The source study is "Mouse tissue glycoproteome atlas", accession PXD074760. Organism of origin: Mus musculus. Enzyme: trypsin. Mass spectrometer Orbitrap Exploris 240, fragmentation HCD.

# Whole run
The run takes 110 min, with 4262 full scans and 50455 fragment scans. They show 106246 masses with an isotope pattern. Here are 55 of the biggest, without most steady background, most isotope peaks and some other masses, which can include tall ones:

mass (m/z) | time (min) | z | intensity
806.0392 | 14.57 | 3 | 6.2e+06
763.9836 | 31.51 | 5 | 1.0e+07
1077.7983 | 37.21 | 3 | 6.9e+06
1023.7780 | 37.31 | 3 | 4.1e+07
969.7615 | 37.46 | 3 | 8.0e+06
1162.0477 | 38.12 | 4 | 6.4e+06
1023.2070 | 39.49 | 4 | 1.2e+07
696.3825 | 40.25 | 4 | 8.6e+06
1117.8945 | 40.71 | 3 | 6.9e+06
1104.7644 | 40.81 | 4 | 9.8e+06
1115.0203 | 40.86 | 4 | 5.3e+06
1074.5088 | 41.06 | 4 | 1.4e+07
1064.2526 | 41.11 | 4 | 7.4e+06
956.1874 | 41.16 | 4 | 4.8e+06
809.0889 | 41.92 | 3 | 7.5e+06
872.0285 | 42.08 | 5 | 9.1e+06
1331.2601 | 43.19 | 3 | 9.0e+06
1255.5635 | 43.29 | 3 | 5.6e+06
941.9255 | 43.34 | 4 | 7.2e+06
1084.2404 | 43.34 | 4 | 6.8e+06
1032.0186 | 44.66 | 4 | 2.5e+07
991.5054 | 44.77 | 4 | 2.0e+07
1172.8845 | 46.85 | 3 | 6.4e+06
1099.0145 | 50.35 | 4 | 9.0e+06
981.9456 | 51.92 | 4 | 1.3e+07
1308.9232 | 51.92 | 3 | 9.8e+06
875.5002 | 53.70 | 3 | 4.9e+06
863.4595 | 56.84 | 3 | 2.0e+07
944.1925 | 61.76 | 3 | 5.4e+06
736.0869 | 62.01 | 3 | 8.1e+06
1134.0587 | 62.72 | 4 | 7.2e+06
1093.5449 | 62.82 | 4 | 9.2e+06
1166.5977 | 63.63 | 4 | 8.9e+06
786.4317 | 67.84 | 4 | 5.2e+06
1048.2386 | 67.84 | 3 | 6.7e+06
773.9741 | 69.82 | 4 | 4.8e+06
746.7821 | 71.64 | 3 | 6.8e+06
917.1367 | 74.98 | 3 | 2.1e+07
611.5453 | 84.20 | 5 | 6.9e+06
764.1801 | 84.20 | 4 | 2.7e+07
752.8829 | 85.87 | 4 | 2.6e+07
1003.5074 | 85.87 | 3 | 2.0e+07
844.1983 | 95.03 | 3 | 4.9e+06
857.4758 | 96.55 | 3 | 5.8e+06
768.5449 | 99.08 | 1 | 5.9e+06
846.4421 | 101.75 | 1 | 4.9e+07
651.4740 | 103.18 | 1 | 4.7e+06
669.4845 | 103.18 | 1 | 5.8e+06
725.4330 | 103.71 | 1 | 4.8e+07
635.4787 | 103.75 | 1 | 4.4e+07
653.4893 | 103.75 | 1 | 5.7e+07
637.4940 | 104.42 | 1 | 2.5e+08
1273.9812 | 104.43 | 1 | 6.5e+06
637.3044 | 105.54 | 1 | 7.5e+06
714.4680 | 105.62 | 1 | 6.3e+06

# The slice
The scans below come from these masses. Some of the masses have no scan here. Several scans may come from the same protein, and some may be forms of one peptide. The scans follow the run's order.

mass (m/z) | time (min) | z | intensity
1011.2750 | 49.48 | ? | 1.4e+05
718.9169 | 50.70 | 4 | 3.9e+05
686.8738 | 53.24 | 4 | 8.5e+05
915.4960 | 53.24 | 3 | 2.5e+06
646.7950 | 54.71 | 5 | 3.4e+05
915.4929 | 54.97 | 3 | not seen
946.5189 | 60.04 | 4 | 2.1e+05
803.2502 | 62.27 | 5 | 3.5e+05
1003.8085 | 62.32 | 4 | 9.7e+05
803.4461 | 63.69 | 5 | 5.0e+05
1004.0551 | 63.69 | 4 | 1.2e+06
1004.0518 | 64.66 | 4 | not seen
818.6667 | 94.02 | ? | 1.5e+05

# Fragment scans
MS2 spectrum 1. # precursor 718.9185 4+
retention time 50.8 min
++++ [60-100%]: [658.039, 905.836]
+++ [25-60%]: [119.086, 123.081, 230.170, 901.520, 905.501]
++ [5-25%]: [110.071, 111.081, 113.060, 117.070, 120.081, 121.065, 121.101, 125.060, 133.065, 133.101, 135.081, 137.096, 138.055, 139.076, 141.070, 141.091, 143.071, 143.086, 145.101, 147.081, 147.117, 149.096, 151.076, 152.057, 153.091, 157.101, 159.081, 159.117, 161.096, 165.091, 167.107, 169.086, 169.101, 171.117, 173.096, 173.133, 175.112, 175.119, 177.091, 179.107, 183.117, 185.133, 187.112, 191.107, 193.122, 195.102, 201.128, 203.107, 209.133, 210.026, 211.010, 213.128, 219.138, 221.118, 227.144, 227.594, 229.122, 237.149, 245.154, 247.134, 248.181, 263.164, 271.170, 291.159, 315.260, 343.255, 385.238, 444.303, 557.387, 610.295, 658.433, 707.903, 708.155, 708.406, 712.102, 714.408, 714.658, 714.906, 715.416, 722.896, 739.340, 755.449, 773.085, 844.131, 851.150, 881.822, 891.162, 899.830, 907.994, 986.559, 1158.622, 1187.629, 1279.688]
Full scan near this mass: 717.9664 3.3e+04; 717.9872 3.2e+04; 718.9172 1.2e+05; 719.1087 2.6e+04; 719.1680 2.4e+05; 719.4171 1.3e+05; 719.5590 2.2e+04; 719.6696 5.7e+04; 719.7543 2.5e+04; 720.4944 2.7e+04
Best candidate: (tmt)-LTITQDGNK(tmt)FTVK(tmt)ESSNFR
Assignment confidence: almost certain, 99%
Peak identities: 120.081 = Imm-F; 175.119 = y(1); 230.170 = cleaved tag; 315.260 = a(1); 343.255 = b(1); 444.303 = b(2); 557.387 = b(3); 610.295 = y(5); 658.039 = y(13)+++; 658.433 = b(4); 712.102 = b(13)+++; 714.408 = prec-H2O++++; 714.658 = prec-NH3++++; 714.906 = prec-NH3++++ isotope; 739.340 = y(6); 844.131 = y(18)+++; 851.150 = b(17)+++; 901.520 = b(6); 986.559 = y(13)++; 1158.622 = y(16)++; 1279.688 = y(9)-NH3

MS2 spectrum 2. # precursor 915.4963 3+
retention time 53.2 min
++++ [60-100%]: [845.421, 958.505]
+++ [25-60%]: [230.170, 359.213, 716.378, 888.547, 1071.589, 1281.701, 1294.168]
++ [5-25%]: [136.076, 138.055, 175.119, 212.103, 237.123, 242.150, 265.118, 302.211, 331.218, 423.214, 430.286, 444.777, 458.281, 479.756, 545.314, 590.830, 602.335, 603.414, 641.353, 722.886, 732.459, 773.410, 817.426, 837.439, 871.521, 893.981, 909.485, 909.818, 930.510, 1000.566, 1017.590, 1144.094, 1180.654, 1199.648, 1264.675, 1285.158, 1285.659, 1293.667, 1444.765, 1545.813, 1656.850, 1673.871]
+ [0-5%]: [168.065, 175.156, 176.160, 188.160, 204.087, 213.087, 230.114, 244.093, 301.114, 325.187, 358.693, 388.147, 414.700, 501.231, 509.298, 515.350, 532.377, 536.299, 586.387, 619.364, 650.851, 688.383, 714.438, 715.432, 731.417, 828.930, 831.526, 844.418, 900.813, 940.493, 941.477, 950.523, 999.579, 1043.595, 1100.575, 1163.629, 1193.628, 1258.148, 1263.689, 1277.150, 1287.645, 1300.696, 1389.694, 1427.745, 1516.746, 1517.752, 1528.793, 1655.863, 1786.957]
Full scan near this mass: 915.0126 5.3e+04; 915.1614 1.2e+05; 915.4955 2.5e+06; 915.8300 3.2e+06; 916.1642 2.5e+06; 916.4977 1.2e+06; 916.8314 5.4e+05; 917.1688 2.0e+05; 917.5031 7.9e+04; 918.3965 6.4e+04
Best candidate: (tmt)-EVSGNELIQTYTYEGVEAK(tmt)R
Assignment confidence: almost certain, 99%
Peak identities: 136.076 = Imm-Y; 175.119 = y(1); 212.103 = QT-H2O internal; 230.114 = QT internal; 230.170 = cleaved tag; 237.123 = TY-CO internal; 242.150 = IQ internal; 244.093 = NE internal; 265.118 = TY internal; 301.114 = GNE internal; 302.211 = y(3)++; 331.218 = a(1); 359.213 = b(1); 388.147 = SGNE internal; 430.286 = a(2); 444.777 = y(6)++; 458.281 = b(2); 509.298 = y(7)++; 515.350 = y(2)-NH3; 532.377 = y(2); 545.314 = b(3); 586.387 = y(3)-NH3; 590.830 = y(8)++; 602.335 = b(4); 603.414 = y(3); 641.353 = y(9)++; 688.383 = a(5); 715.432 = y(4)-NH3; 716.378 = b(5); 722.886 = y(10)++; 732.459 = y(4); 773.410 = y(11)++; 817.426 = a(6); 828.930 = y(12)-NH3++; 831.526 = y(5); 837.439 = y(12)++; 845.421 = b(6); 871.521 = y(6)-NH3; 888.547 = y(6); 893.981 = y(13)++; 909.485 = prec-H2O+++; 909.818 = prec-NH3+++; 930.510 = a(7); 940.493 = b(7)-H2O; 941.477 = b(7)-NH3; 950.523 = y(14)++; 958.505 = b(7); 999.579 = y(7)-H2O; 1000.566 = y(7)-NH3; 1017.590 = y(7); 1043.595 = a(8); 1071.589 = b(8); 1100.575 = y(17)++; 1144.094 = y(18)++; 1163.629 = y(8)-NH3; 1180.654 = y(8); 1193.628 = y(19)++; 1199.648 = b(9); 1263.689 = y(9)-H2O; 1264.675 = y(9)-NH3; 1277.150 = b(19)-NH3++; 1281.701 = y(9); 1300.696 = b(10); 1427.745 = y(10)-NH3; 1444.765 = y(10); 1528.793 = y(11)-NH3; 1545.813 = y(11); 1655.863 = y(12)-H2O; 1656.850 = y(12)-NH3; 1673.871 = y(12); 1786.957 = y(13)

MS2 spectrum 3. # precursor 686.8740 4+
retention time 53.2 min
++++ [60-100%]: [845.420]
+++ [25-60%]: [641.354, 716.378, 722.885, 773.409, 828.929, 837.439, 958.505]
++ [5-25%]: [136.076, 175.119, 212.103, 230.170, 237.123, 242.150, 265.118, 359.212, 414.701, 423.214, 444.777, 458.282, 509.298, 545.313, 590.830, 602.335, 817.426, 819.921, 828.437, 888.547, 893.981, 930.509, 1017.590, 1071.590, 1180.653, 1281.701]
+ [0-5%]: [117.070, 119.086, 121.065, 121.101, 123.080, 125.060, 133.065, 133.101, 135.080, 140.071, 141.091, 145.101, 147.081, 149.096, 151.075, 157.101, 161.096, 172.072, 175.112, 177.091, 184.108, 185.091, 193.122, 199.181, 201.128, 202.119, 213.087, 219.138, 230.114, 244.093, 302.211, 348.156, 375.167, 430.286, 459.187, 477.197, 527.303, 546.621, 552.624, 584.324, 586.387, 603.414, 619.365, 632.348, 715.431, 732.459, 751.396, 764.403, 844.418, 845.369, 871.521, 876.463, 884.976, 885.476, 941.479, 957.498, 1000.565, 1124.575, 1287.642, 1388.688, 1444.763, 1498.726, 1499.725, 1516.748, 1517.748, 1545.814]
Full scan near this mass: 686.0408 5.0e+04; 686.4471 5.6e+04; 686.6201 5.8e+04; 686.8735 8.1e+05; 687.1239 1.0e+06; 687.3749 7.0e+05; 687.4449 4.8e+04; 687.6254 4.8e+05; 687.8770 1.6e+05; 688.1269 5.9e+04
Same neutral mass as scan 2, in a different charge state and at about the same time. The peaks in common include that scan's y(9), y(9)++, y(10), y(10)++, y(11), y(11)++, y(12)++ and y(13)++.
Best candidate: (tmt)-EVSGNELIQTYTYEGVEAK(tmt)R
Assignment confidence: almost certain, 99%
Peak identities: 136.076 = Imm-Y; 172.072 = GN internal; 175.119 = y(1); 202.119 = QT-CO internal; 212.103 = QT-H2O internal; 230.114 = QT internal; 230.170 = cleaved tag; 237.123 = TY-CO internal; 242.150 = IQ internal; 244.093 = NE internal; 265.118 = TY internal; 302.211 = y(3)++; 359.212 = b(1); 430.286 = a(2); 444.777 = y(6)++; 458.282 = b(2); 509.298 = y(7)++; 527.303 = b(3)-H2O; 545.313 = b(3); 584.324 = b(4)-H2O; 586.387 = y(3)-NH3; 590.830 = y(8)++; 602.335 = b(4); 603.414 = y(3); 632.348 = y(9)-H2O++; 641.354 = y(9)++; 715.431 = y(4)-NH3; 716.378 = b(5); 722.885 = y(10)++; 732.459 = y(4); 764.403 = y(11)-H2O++; 773.409 = y(11)++; 817.426 = a(6); 828.437 = y(12)-H2O++; 828.929 = y(12)-NH3++; 837.439 = y(12)++; 845.420 = b(6); 871.521 = y(6)-NH3; 884.976 = y(13)-H2O++; 885.476 = y(13)-NH3++; 888.547 = y(6); 893.981 = y(13)++; 930.509 = a(7); 941.479 = b(7)-NH3; 958.505 = b(7); 1000.565 = y(7)-NH3; 1017.590 = y(7); 1071.590 = b(8); 1180.653 = y(8); 1281.701 = y(9); 1444.763 = y(10); 1545.814 = y(11)

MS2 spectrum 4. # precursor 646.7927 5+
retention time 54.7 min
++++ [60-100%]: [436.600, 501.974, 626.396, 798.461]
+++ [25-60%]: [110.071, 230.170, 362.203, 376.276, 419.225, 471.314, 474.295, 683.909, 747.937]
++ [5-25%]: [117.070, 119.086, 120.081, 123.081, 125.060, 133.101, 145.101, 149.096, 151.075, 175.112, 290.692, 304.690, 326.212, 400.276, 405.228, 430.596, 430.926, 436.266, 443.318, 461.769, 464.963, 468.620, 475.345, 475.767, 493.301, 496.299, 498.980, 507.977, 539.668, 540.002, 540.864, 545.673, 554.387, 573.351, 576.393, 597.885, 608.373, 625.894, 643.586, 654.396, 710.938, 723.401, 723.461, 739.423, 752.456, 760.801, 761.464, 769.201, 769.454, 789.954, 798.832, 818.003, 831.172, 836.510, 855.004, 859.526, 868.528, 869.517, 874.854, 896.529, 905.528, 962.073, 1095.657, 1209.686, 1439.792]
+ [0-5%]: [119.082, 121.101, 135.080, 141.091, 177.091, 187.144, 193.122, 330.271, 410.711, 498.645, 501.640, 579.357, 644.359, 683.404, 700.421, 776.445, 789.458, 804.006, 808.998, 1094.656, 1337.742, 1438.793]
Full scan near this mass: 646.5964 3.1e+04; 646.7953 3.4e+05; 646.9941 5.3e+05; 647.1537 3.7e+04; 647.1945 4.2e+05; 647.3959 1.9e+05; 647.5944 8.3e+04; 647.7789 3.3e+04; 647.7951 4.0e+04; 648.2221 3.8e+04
Best candidate: (tmt)-LGAHDNLK(tmt)LTITQDGNK(tmt)FTVK(tmt)
Assignment confidence: almost certain, 99%
Peak identities: 110.071 = Imm-H; 120.081 = Imm-F; 230.170 = cleaved tag; 304.690 = b(4)++; 362.203 = b(5)++; 376.276 = y(1); 400.276 = b(2); 410.711 = b(6)-NH3++; 419.225 = b(6)++; 436.600 = b(8)+++; 443.318 = a(3); 471.314 = b(3); 474.295 = b(9)+++; 475.345 = y(2); 475.767 = b(7)++; 507.977 = b(10)+++; 540.864 = y(5)++; 545.673 = b(11)+++; 576.393 = y(3); 579.357 = b(12)+++; 597.885 = y(6)++; 608.373 = b(4); 626.396 = y(7)++; 644.359 = DGNK(tmt) internal; 654.396 = b(8)++; 683.909 = y(8)++; 700.421 = DNLK(tmt) internal; 710.938 = b(9)++; 723.401 = b(5); 723.461 = y(4); 739.423 = y(9)-NH3++; 747.937 = y(9)++; 752.456 = b(10)-H2O++; 760.801 = y(14)+++; 761.464 = b(10)++; 789.458 = y(10)-H2O++; 789.954 = y(10)-NH3++; 798.461 = y(10)++; 808.998 = b(11)-H2O++; 818.003 = b(11)++; 836.510 = y(16)+++; 855.004 = y(11)++; 859.526 = b(12)-H2O++; 868.528 = b(12)++; 874.854 = y(17)+++; 896.529 = y(12)-H2O++; 905.528 = y(12)++; 962.073 = y(13)++

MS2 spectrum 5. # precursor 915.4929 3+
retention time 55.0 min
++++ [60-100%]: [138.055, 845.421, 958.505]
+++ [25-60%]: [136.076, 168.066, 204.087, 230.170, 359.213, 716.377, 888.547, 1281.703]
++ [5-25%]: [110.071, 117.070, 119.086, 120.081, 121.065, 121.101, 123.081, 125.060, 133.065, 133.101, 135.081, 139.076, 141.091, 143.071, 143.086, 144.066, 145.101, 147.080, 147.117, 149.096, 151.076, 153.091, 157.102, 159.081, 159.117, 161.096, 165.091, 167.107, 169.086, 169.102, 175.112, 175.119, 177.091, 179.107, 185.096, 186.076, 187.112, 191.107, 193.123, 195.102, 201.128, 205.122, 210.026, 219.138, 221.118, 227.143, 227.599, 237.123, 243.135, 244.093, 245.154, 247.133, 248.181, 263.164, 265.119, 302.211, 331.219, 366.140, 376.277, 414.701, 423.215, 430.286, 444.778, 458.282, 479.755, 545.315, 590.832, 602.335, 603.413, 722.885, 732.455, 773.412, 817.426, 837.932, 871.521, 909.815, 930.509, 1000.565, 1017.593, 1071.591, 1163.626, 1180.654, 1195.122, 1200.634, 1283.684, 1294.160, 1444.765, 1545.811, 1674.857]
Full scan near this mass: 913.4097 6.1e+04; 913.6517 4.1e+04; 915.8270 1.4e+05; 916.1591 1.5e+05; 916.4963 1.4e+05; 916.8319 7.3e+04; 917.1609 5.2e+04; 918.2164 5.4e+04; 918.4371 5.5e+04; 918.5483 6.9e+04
Same neutral mass as scan 3, at another charge, but 2 min later. The peaks in common include scan 3's y(7), y(8), y(8)++, y(9), y(10), y(10)++, y(11) and y(11)++.
Best candidate: (tmt)-EVSGNELIQTYTYEGVEAK(tmt)R
Assignment confidence: almost certain, 99%
Peak identities: 136.076 = Imm-Y; 175.119 = y(1); 230.170 = cleaved tag; 302.211 = y(3)++; 331.219 = a(1); 359.213 = b(1); 430.286 = a(2); 444.778 = y(6)++; 458.282 = b(2); 545.315 = b(3); 590.832 = y(8)++; 602.335 = b(4); 603.413 = y(3); 716.377 = b(5); 722.885 = y(10)++; 732.455 = y(4); 773.412 = y(11)++; 817.426 = a(6); 845.421 = b(6); 871.521 = y(6)-NH3; 888.547 = y(6); 909.815 = prec-NH3+++; 930.509 = a(7); 958.505 = b(7); 1000.565 = y(7)-NH3; 1017.593 = y(7); 1071.591 = b(8); 1163.626 = y(8)-NH3; 1180.654 = y(8); 1281.703 = y(9); 1444.765 = y(10); 1545.811 = y(11)

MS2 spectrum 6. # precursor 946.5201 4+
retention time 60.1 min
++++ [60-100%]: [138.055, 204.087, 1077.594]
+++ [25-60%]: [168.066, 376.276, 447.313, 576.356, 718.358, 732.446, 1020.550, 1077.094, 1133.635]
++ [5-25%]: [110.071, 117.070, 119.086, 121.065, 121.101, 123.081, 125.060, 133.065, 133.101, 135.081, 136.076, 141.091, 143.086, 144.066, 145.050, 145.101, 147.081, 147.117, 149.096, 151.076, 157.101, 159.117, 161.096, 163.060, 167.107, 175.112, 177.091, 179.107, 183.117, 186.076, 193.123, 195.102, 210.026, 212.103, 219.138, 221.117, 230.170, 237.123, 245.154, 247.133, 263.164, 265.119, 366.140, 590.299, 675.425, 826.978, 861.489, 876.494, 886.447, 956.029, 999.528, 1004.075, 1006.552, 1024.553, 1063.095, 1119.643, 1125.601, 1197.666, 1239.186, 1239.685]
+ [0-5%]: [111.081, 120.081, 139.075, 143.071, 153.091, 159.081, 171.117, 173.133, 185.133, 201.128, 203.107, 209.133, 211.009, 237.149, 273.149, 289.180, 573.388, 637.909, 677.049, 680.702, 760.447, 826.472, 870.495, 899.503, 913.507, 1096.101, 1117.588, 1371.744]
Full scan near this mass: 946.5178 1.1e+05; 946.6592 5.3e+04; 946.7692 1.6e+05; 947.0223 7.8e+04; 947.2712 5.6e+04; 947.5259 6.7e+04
Best candidate: VDNGK(tmt)ELIAVREVSGNELIQTYTYEGVEAK(tmt)
Assignment confidence: almost certain, 99%
Peak identities: 136.076 = Imm-Y; 230.170 = cleaved tag; 376.276 = y(1); 447.313 = y(2); 576.356 = y(3); 675.425 = y(4); 680.702 = b(17)+++; 732.446 = y(5); 826.978 = b(13)++; 861.489 = y(6); 870.495 = b(14)++; 956.029 = b(16)++; 1020.550 = b(17)++; 1024.553 = y(7); 1077.094 = b(18)++; 1077.594 = b(18)++ isotope; 1125.601 = y(8); 1133.635 = b(19)++; 1197.666 = b(20)++; 1239.186 = b(21)-H2O++; 1239.685 = b(21)-NH3++

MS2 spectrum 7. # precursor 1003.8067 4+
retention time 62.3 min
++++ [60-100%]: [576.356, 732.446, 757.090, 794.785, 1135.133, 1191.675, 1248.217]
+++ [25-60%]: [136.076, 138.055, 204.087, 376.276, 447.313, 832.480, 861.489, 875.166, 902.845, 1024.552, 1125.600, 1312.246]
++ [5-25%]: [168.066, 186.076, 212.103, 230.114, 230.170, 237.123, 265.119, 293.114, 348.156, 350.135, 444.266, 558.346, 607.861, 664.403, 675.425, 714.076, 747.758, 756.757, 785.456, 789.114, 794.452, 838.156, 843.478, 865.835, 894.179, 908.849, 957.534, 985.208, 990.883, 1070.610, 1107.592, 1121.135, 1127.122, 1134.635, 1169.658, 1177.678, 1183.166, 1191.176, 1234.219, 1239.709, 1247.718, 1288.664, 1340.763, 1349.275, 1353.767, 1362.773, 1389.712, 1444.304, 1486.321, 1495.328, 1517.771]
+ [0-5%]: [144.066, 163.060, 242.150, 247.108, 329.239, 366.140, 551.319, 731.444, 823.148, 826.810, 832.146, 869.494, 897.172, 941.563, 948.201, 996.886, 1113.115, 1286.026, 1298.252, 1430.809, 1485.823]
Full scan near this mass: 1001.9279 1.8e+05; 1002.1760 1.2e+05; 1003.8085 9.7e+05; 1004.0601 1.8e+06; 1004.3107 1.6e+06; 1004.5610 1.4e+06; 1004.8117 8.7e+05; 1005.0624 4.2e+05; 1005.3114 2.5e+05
Relative to scan 6, the neutral mass is about 229.15 Da heavier. Recurring here: that scan's y(1), y(2), y(3), y(4), y(5), y(6), y(7) and y(8). Moved by the same mass, divided by the ion's charge: scan 6's b(13)++ to 941.563, b(16)++ to 1070.610, b(17)++ to 1135.133, b(17)+++ to 757.090, b(18)++ to 1191.675.
Best candidate: (tmt)-VDNGK(tmt)ELIAVREVSGNELIQTYTYEGVEAK(tmt)
Assignment confidence: almost certain, 99%
Peak identities: 136.076 = Imm-Y; 212.103 = QT-H2O internal; 230.114 = QT internal; 230.170 = cleaved tag; 237.123 = TY-CO internal; 242.150 = IQ internal; 247.108 = TY-H2O internal; 265.119 = TY internal; 293.114 = YE internal; 329.239 = b(1); 350.135 = YEG internal; 376.276 = y(1); 444.266 = b(2); 447.313 = y(2); 551.319 = b(6)++; 558.346 = y(3)-H2O; 576.356 = y(3); 607.861 = b(7)++; 664.403 = b(8)++; 675.425 = y(4); 714.076 = b(16)+++; 732.446 = y(5); 757.090 = b(17)+++; 794.785 = b(18)+++; 832.480 = b(19)+++; 843.478 = y(6)-H2O; 861.489 = y(6); 875.166 = b(20)+++; 908.849 = b(21)+++; 941.563 = b(13)++; 996.886 = b(23)+++; 1024.552 = y(7); 1070.610 = b(16)++; 1107.592 = y(8)-H2O; 1125.600 = y(8); 1135.133 = b(17)++; 1183.166 = b(18)-NH3++; 1191.675 = b(18)++; 1239.709 = b(19)-NH3++; 1248.217 = b(19)++; 1288.664 = y(9); 1312.246 = b(20)++; 1353.767 = b(21)-H2O++; 1362.773 = b(21)++; 1389.712 = y(10); 1444.304 = b(22)++; 1485.823 = b(23)-H2O++; 1486.321 = b(23)-NH3++; 1517.771 = y(11)

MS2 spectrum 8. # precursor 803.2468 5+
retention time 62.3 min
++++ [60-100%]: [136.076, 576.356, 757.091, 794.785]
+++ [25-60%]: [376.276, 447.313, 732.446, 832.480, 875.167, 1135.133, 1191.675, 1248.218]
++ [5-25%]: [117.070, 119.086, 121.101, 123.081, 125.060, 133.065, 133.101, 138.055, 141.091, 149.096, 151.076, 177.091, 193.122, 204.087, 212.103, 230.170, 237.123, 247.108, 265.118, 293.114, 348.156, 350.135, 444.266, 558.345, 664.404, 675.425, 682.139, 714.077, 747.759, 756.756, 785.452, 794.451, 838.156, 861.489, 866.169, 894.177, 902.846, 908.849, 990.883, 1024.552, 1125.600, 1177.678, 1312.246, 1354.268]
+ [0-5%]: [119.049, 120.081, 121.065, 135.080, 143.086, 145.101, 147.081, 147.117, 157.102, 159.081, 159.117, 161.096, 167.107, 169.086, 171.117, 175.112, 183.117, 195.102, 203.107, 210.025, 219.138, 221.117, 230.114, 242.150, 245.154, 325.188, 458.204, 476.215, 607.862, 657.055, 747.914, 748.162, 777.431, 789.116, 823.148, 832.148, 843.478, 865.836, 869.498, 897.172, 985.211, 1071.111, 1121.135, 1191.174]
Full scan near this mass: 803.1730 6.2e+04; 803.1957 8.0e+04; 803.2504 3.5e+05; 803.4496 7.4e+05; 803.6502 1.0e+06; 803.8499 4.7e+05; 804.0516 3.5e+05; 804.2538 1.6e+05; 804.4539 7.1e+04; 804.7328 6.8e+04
Same neutral mass as scan 7, in a different charge state and at about the same time. Recurring here: scan 7's y(1), y(2), y(3), y(4), y(5), y(6), y(7) and y(8).
Best candidate: (tmt)-VDNGK(tmt)ELIAVREVSGNELIQTYTYEGVEAK(tmt)
Assignment confidence: almost certain, 99%
Peak identities: 136.076 = Imm-Y; 212.103 = QT-H2O internal; 230.114 = QT internal; 230.170 = cleaved tag; 237.123 = TY-CO internal; 242.150 = IQ internal; 247.108 = TY-H2O internal; 265.118 = TY internal; 293.114 = YE internal; 350.135 = YEG internal; 376.276 = y(1); 444.266 = b(2); 447.313 = y(2); 558.345 = y(3)-H2O; 576.356 = y(3); 607.862 = b(7)++; 657.055 = b(14)+++; 664.404 = b(8)++; 675.425 = y(4); 714.077 = b(16)+++; 732.446 = y(5); 757.091 = b(17)+++; 794.785 = b(18)+++; 832.480 = b(19)+++; 843.478 = y(6)-H2O; 861.489 = y(6); 875.167 = b(20)+++; 908.849 = b(21)+++; 1024.552 = y(7); 1125.600 = y(8); 1135.133 = b(17)++; 1191.675 = b(18)++; 1248.218 = b(19)++; 1312.246 = b(20)++; 1354.268 = b(21)-NH3++

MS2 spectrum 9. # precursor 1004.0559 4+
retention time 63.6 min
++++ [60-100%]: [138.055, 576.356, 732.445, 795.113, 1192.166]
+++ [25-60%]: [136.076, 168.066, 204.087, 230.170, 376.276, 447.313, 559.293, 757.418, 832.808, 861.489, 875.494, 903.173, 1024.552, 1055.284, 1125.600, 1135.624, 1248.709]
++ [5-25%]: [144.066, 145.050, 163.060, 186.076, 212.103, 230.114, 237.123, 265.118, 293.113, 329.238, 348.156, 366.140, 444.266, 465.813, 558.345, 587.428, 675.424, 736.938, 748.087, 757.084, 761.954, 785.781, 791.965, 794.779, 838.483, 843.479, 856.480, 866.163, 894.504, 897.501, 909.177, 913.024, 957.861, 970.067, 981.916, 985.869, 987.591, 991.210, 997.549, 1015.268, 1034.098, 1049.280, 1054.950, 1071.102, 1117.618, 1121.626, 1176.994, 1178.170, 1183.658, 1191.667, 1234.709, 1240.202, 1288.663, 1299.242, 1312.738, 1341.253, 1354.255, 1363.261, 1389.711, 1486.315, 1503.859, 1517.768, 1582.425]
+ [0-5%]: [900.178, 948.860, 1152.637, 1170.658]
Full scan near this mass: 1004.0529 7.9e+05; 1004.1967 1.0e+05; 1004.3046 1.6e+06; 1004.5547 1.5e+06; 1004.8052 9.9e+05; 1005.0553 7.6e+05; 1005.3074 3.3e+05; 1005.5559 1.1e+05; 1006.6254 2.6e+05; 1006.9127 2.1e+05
Against scan 7, the neutral mass is about 1.00 Da heavier. Shared peaks include that scan's y(4), y(5), y(6), y(7), y(8), y(9), y(10) and y(11). Shifted by that mass, divided by the ion's charge: that scan's b(16)++ to 1071.102, b(17)++ to 1135.624, b(17)+++ to 757.418, b(18)++ to 1192.166, b(18)+++ to 795.113.
Best candidate: (tmt)-VDN(deam)GK(tmt)ELIAVREVSGNELIQTYTYEGVEAK(tmt)
Assignment confidence: highly likely, 95%
Peak identities: 136.076 = Imm-Y; 212.103 = QT-H2O internal; 230.114 = QT internal; 230.170 = cleaved tag; 237.123 = TY-CO internal; 265.118 = TY internal; 293.113 = YE internal; 329.238 = b(1); 376.276 = y(1); 444.266 = b(2); 447.313 = y(2); 558.345 = y(3)-H2O; 559.293 = b(3); 576.356 = y(3); 675.424 = y(4); 732.445 = y(5); 757.418 = b(17)+++; 795.113 = b(18)+++; 832.808 = b(19)+++; 843.479 = y(6)-H2O; 861.489 = y(6); 875.494 = b(20)+++; 909.177 = b(21)+++; 1024.552 = y(7); 1071.102 = b(16)++; 1125.600 = y(8); 1135.624 = b(17)++; 1183.658 = b(18)-NH3++; 1192.166 = b(18)++; 1240.202 = b(19)-NH3++; 1248.709 = b(19)++; 1288.663 = y(9); 1312.738 = b(20)++; 1354.255 = b(21)-H2O++; 1363.261 = b(21)++; 1389.711 = y(10); 1486.315 = b(23)-H2O++; 1517.768 = y(11)

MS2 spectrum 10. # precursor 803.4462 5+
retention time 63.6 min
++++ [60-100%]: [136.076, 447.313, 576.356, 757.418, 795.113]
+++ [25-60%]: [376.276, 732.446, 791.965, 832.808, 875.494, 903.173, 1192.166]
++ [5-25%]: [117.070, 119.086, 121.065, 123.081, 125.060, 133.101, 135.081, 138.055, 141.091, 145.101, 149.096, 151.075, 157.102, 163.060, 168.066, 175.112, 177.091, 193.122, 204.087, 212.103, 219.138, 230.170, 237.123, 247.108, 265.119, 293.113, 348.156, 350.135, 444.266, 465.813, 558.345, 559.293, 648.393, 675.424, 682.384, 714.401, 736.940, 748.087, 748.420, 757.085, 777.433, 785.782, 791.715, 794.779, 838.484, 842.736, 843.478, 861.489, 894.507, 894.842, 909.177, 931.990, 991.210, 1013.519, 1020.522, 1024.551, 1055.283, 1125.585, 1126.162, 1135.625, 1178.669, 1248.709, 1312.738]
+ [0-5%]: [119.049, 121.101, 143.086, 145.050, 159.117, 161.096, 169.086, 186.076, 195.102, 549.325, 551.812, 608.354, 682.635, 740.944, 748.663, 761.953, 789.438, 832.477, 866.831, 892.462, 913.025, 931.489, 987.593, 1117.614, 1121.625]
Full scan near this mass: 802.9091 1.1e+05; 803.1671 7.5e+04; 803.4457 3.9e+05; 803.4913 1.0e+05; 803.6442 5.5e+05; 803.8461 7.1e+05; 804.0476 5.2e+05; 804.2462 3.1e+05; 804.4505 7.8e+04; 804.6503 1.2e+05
The same neutral mass as scan 9, at another charge and at about the same time. The peaks in common include that scan's b(21)+++, y(1), y(2), y(3), y(4), y(5), y(6) and y(7).
Best candidate: (tmt)-VDN(deam)GK(tmt)ELIAVREVSGNELIQTYTYEGVEAK(tmt)
Assignment confidence: almost certain, 98%
Peak identities: 136.076 = Imm-Y; 230.170 = cleaved tag; 237.123 = TY-CO internal; 247.108 = TY-H2O internal; 265.119 = TY internal; 293.113 = YE internal; 350.135 = YEG internal; 376.276 = y(1); 444.266 = b(2); 447.313 = y(2); 551.812 = b(6)++; 558.345 = y(3)-H2O; 559.293 = b(3); 576.356 = y(3); 608.354 = b(7)++; 675.424 = y(4); 714.401 = b(16)+++; 732.446 = y(5); 740.944 = b(10)-H2O++; 757.418 = b(17)+++; 795.113 = b(18)+++; 832.808 = b(19)+++; 843.478 = y(6)-H2O; 861.489 = y(6); 875.494 = b(20)+++; 909.177 = b(21)+++; 1013.519 = y(16)-H2O++; 1024.551 = y(7); 1135.625 = b(17)++; 1192.166 = b(18)++; 1248.709 = b(19)++; 1312.738 = b(20)++

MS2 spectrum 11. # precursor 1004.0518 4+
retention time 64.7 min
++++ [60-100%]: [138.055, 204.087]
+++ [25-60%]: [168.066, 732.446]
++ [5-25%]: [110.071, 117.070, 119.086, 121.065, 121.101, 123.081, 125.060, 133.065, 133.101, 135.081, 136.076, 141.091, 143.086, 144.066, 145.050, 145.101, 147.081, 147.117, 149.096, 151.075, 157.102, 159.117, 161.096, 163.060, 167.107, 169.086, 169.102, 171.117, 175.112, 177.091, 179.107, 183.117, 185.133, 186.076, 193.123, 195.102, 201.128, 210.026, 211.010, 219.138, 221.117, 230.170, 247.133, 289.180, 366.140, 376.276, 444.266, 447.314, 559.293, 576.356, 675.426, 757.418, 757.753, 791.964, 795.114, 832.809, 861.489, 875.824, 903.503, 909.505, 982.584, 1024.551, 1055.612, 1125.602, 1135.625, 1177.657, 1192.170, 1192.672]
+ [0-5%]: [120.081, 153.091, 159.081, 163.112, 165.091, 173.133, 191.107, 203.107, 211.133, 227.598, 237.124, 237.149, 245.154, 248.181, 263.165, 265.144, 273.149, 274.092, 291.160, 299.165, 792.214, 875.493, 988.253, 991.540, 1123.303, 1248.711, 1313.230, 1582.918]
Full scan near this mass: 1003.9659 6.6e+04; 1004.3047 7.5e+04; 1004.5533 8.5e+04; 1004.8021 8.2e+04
Same precursor as scan 9. Shared peaks include that scan's y(1), y(2), y(3), y(4), y(5), y(6), y(7) and y(8).
Best candidate: (tmt)-VDN(deam)GK(tmt)ELIAVREVSGNELIQTYTYEGVEAK(tmt)
Assignment confidence: highly likely, 90%
Peak identities: 136.076 = Imm-Y; 230.170 = cleaved tag; 376.276 = y(1); 444.266 = b(2); 447.314 = y(2); 559.293 = b(3); 576.356 = y(3); 675.426 = y(4); 732.446 = y(5); 757.418 = b(17)+++; 757.753 = b(17)+++ isotope; 795.114 = b(18)+++; 832.809 = b(19)+++; 861.489 = y(6); 875.493 = b(20)+++; 875.824 = b(20)+++ isotope; 1024.551 = y(7); 1125.602 = y(8); 1135.625 = b(17)++; 1192.170 = b(18)++; 1192.672 = b(18)++ isotope; 1248.711 = b(19)++

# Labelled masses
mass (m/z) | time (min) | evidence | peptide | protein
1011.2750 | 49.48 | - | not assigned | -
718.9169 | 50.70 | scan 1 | (tmt)-LTITQDGNK(tmt)FTVK(tmt)ESSNFR | Fabp2
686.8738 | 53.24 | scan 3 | (tmt)-EVSGNELIQTYTYEGVEAK(tmt)R | Fabp2
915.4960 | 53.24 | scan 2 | (tmt)-EVSGNELIQTYTYEGVEAK(tmt)R | Fabp2
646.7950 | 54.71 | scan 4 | (tmt)-LGAHDNLK(tmt)LTITQDGNK(tmt)FTVK(tmt) | Fabp2
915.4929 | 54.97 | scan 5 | (tmt)-EVSGNELIQTYTYEGVEAK(tmt)R | Fabp2
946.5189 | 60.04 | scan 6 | VDNGK(tmt)ELIAVREVSGNELIQTYTYEGVEAK(tmt) | Fabp2
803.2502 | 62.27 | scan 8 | (tmt)-VDNGK(tmt)ELIAVREVSGNELIQTYTYEGVEAK(tmt) | Fabp2
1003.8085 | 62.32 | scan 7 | (tmt)-VDNGK(tmt)ELIAVREVSGNELIQTYTYEGVEAK(tmt) | Fabp2
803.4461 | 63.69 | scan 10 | (tmt)-VDN(deam)GK(tmt)ELIAVREVSGNELIQTYTYEGVEAK(tmt) | Fabp2
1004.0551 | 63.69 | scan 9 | (tmt)-VDN(deam)GK(tmt)ELIAVREVSGNELIQTYTYEGVEAK(tmt) | Fabp2
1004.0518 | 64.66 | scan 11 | (tmt)-VDN(deam)GK(tmt)ELIAVREVSGNELIQTYTYEGVEAK(tmt) | Fabp2
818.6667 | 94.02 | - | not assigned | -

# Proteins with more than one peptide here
- Scans 1, 2, 3, 4, 5, 6, 7, 8, 9, 10 and 11: 4 peptides of Fatty acid-binding protein, intestinal (Fabp2, P55050). These scans cover residues 31-57 and 97-127 of its 132 residues.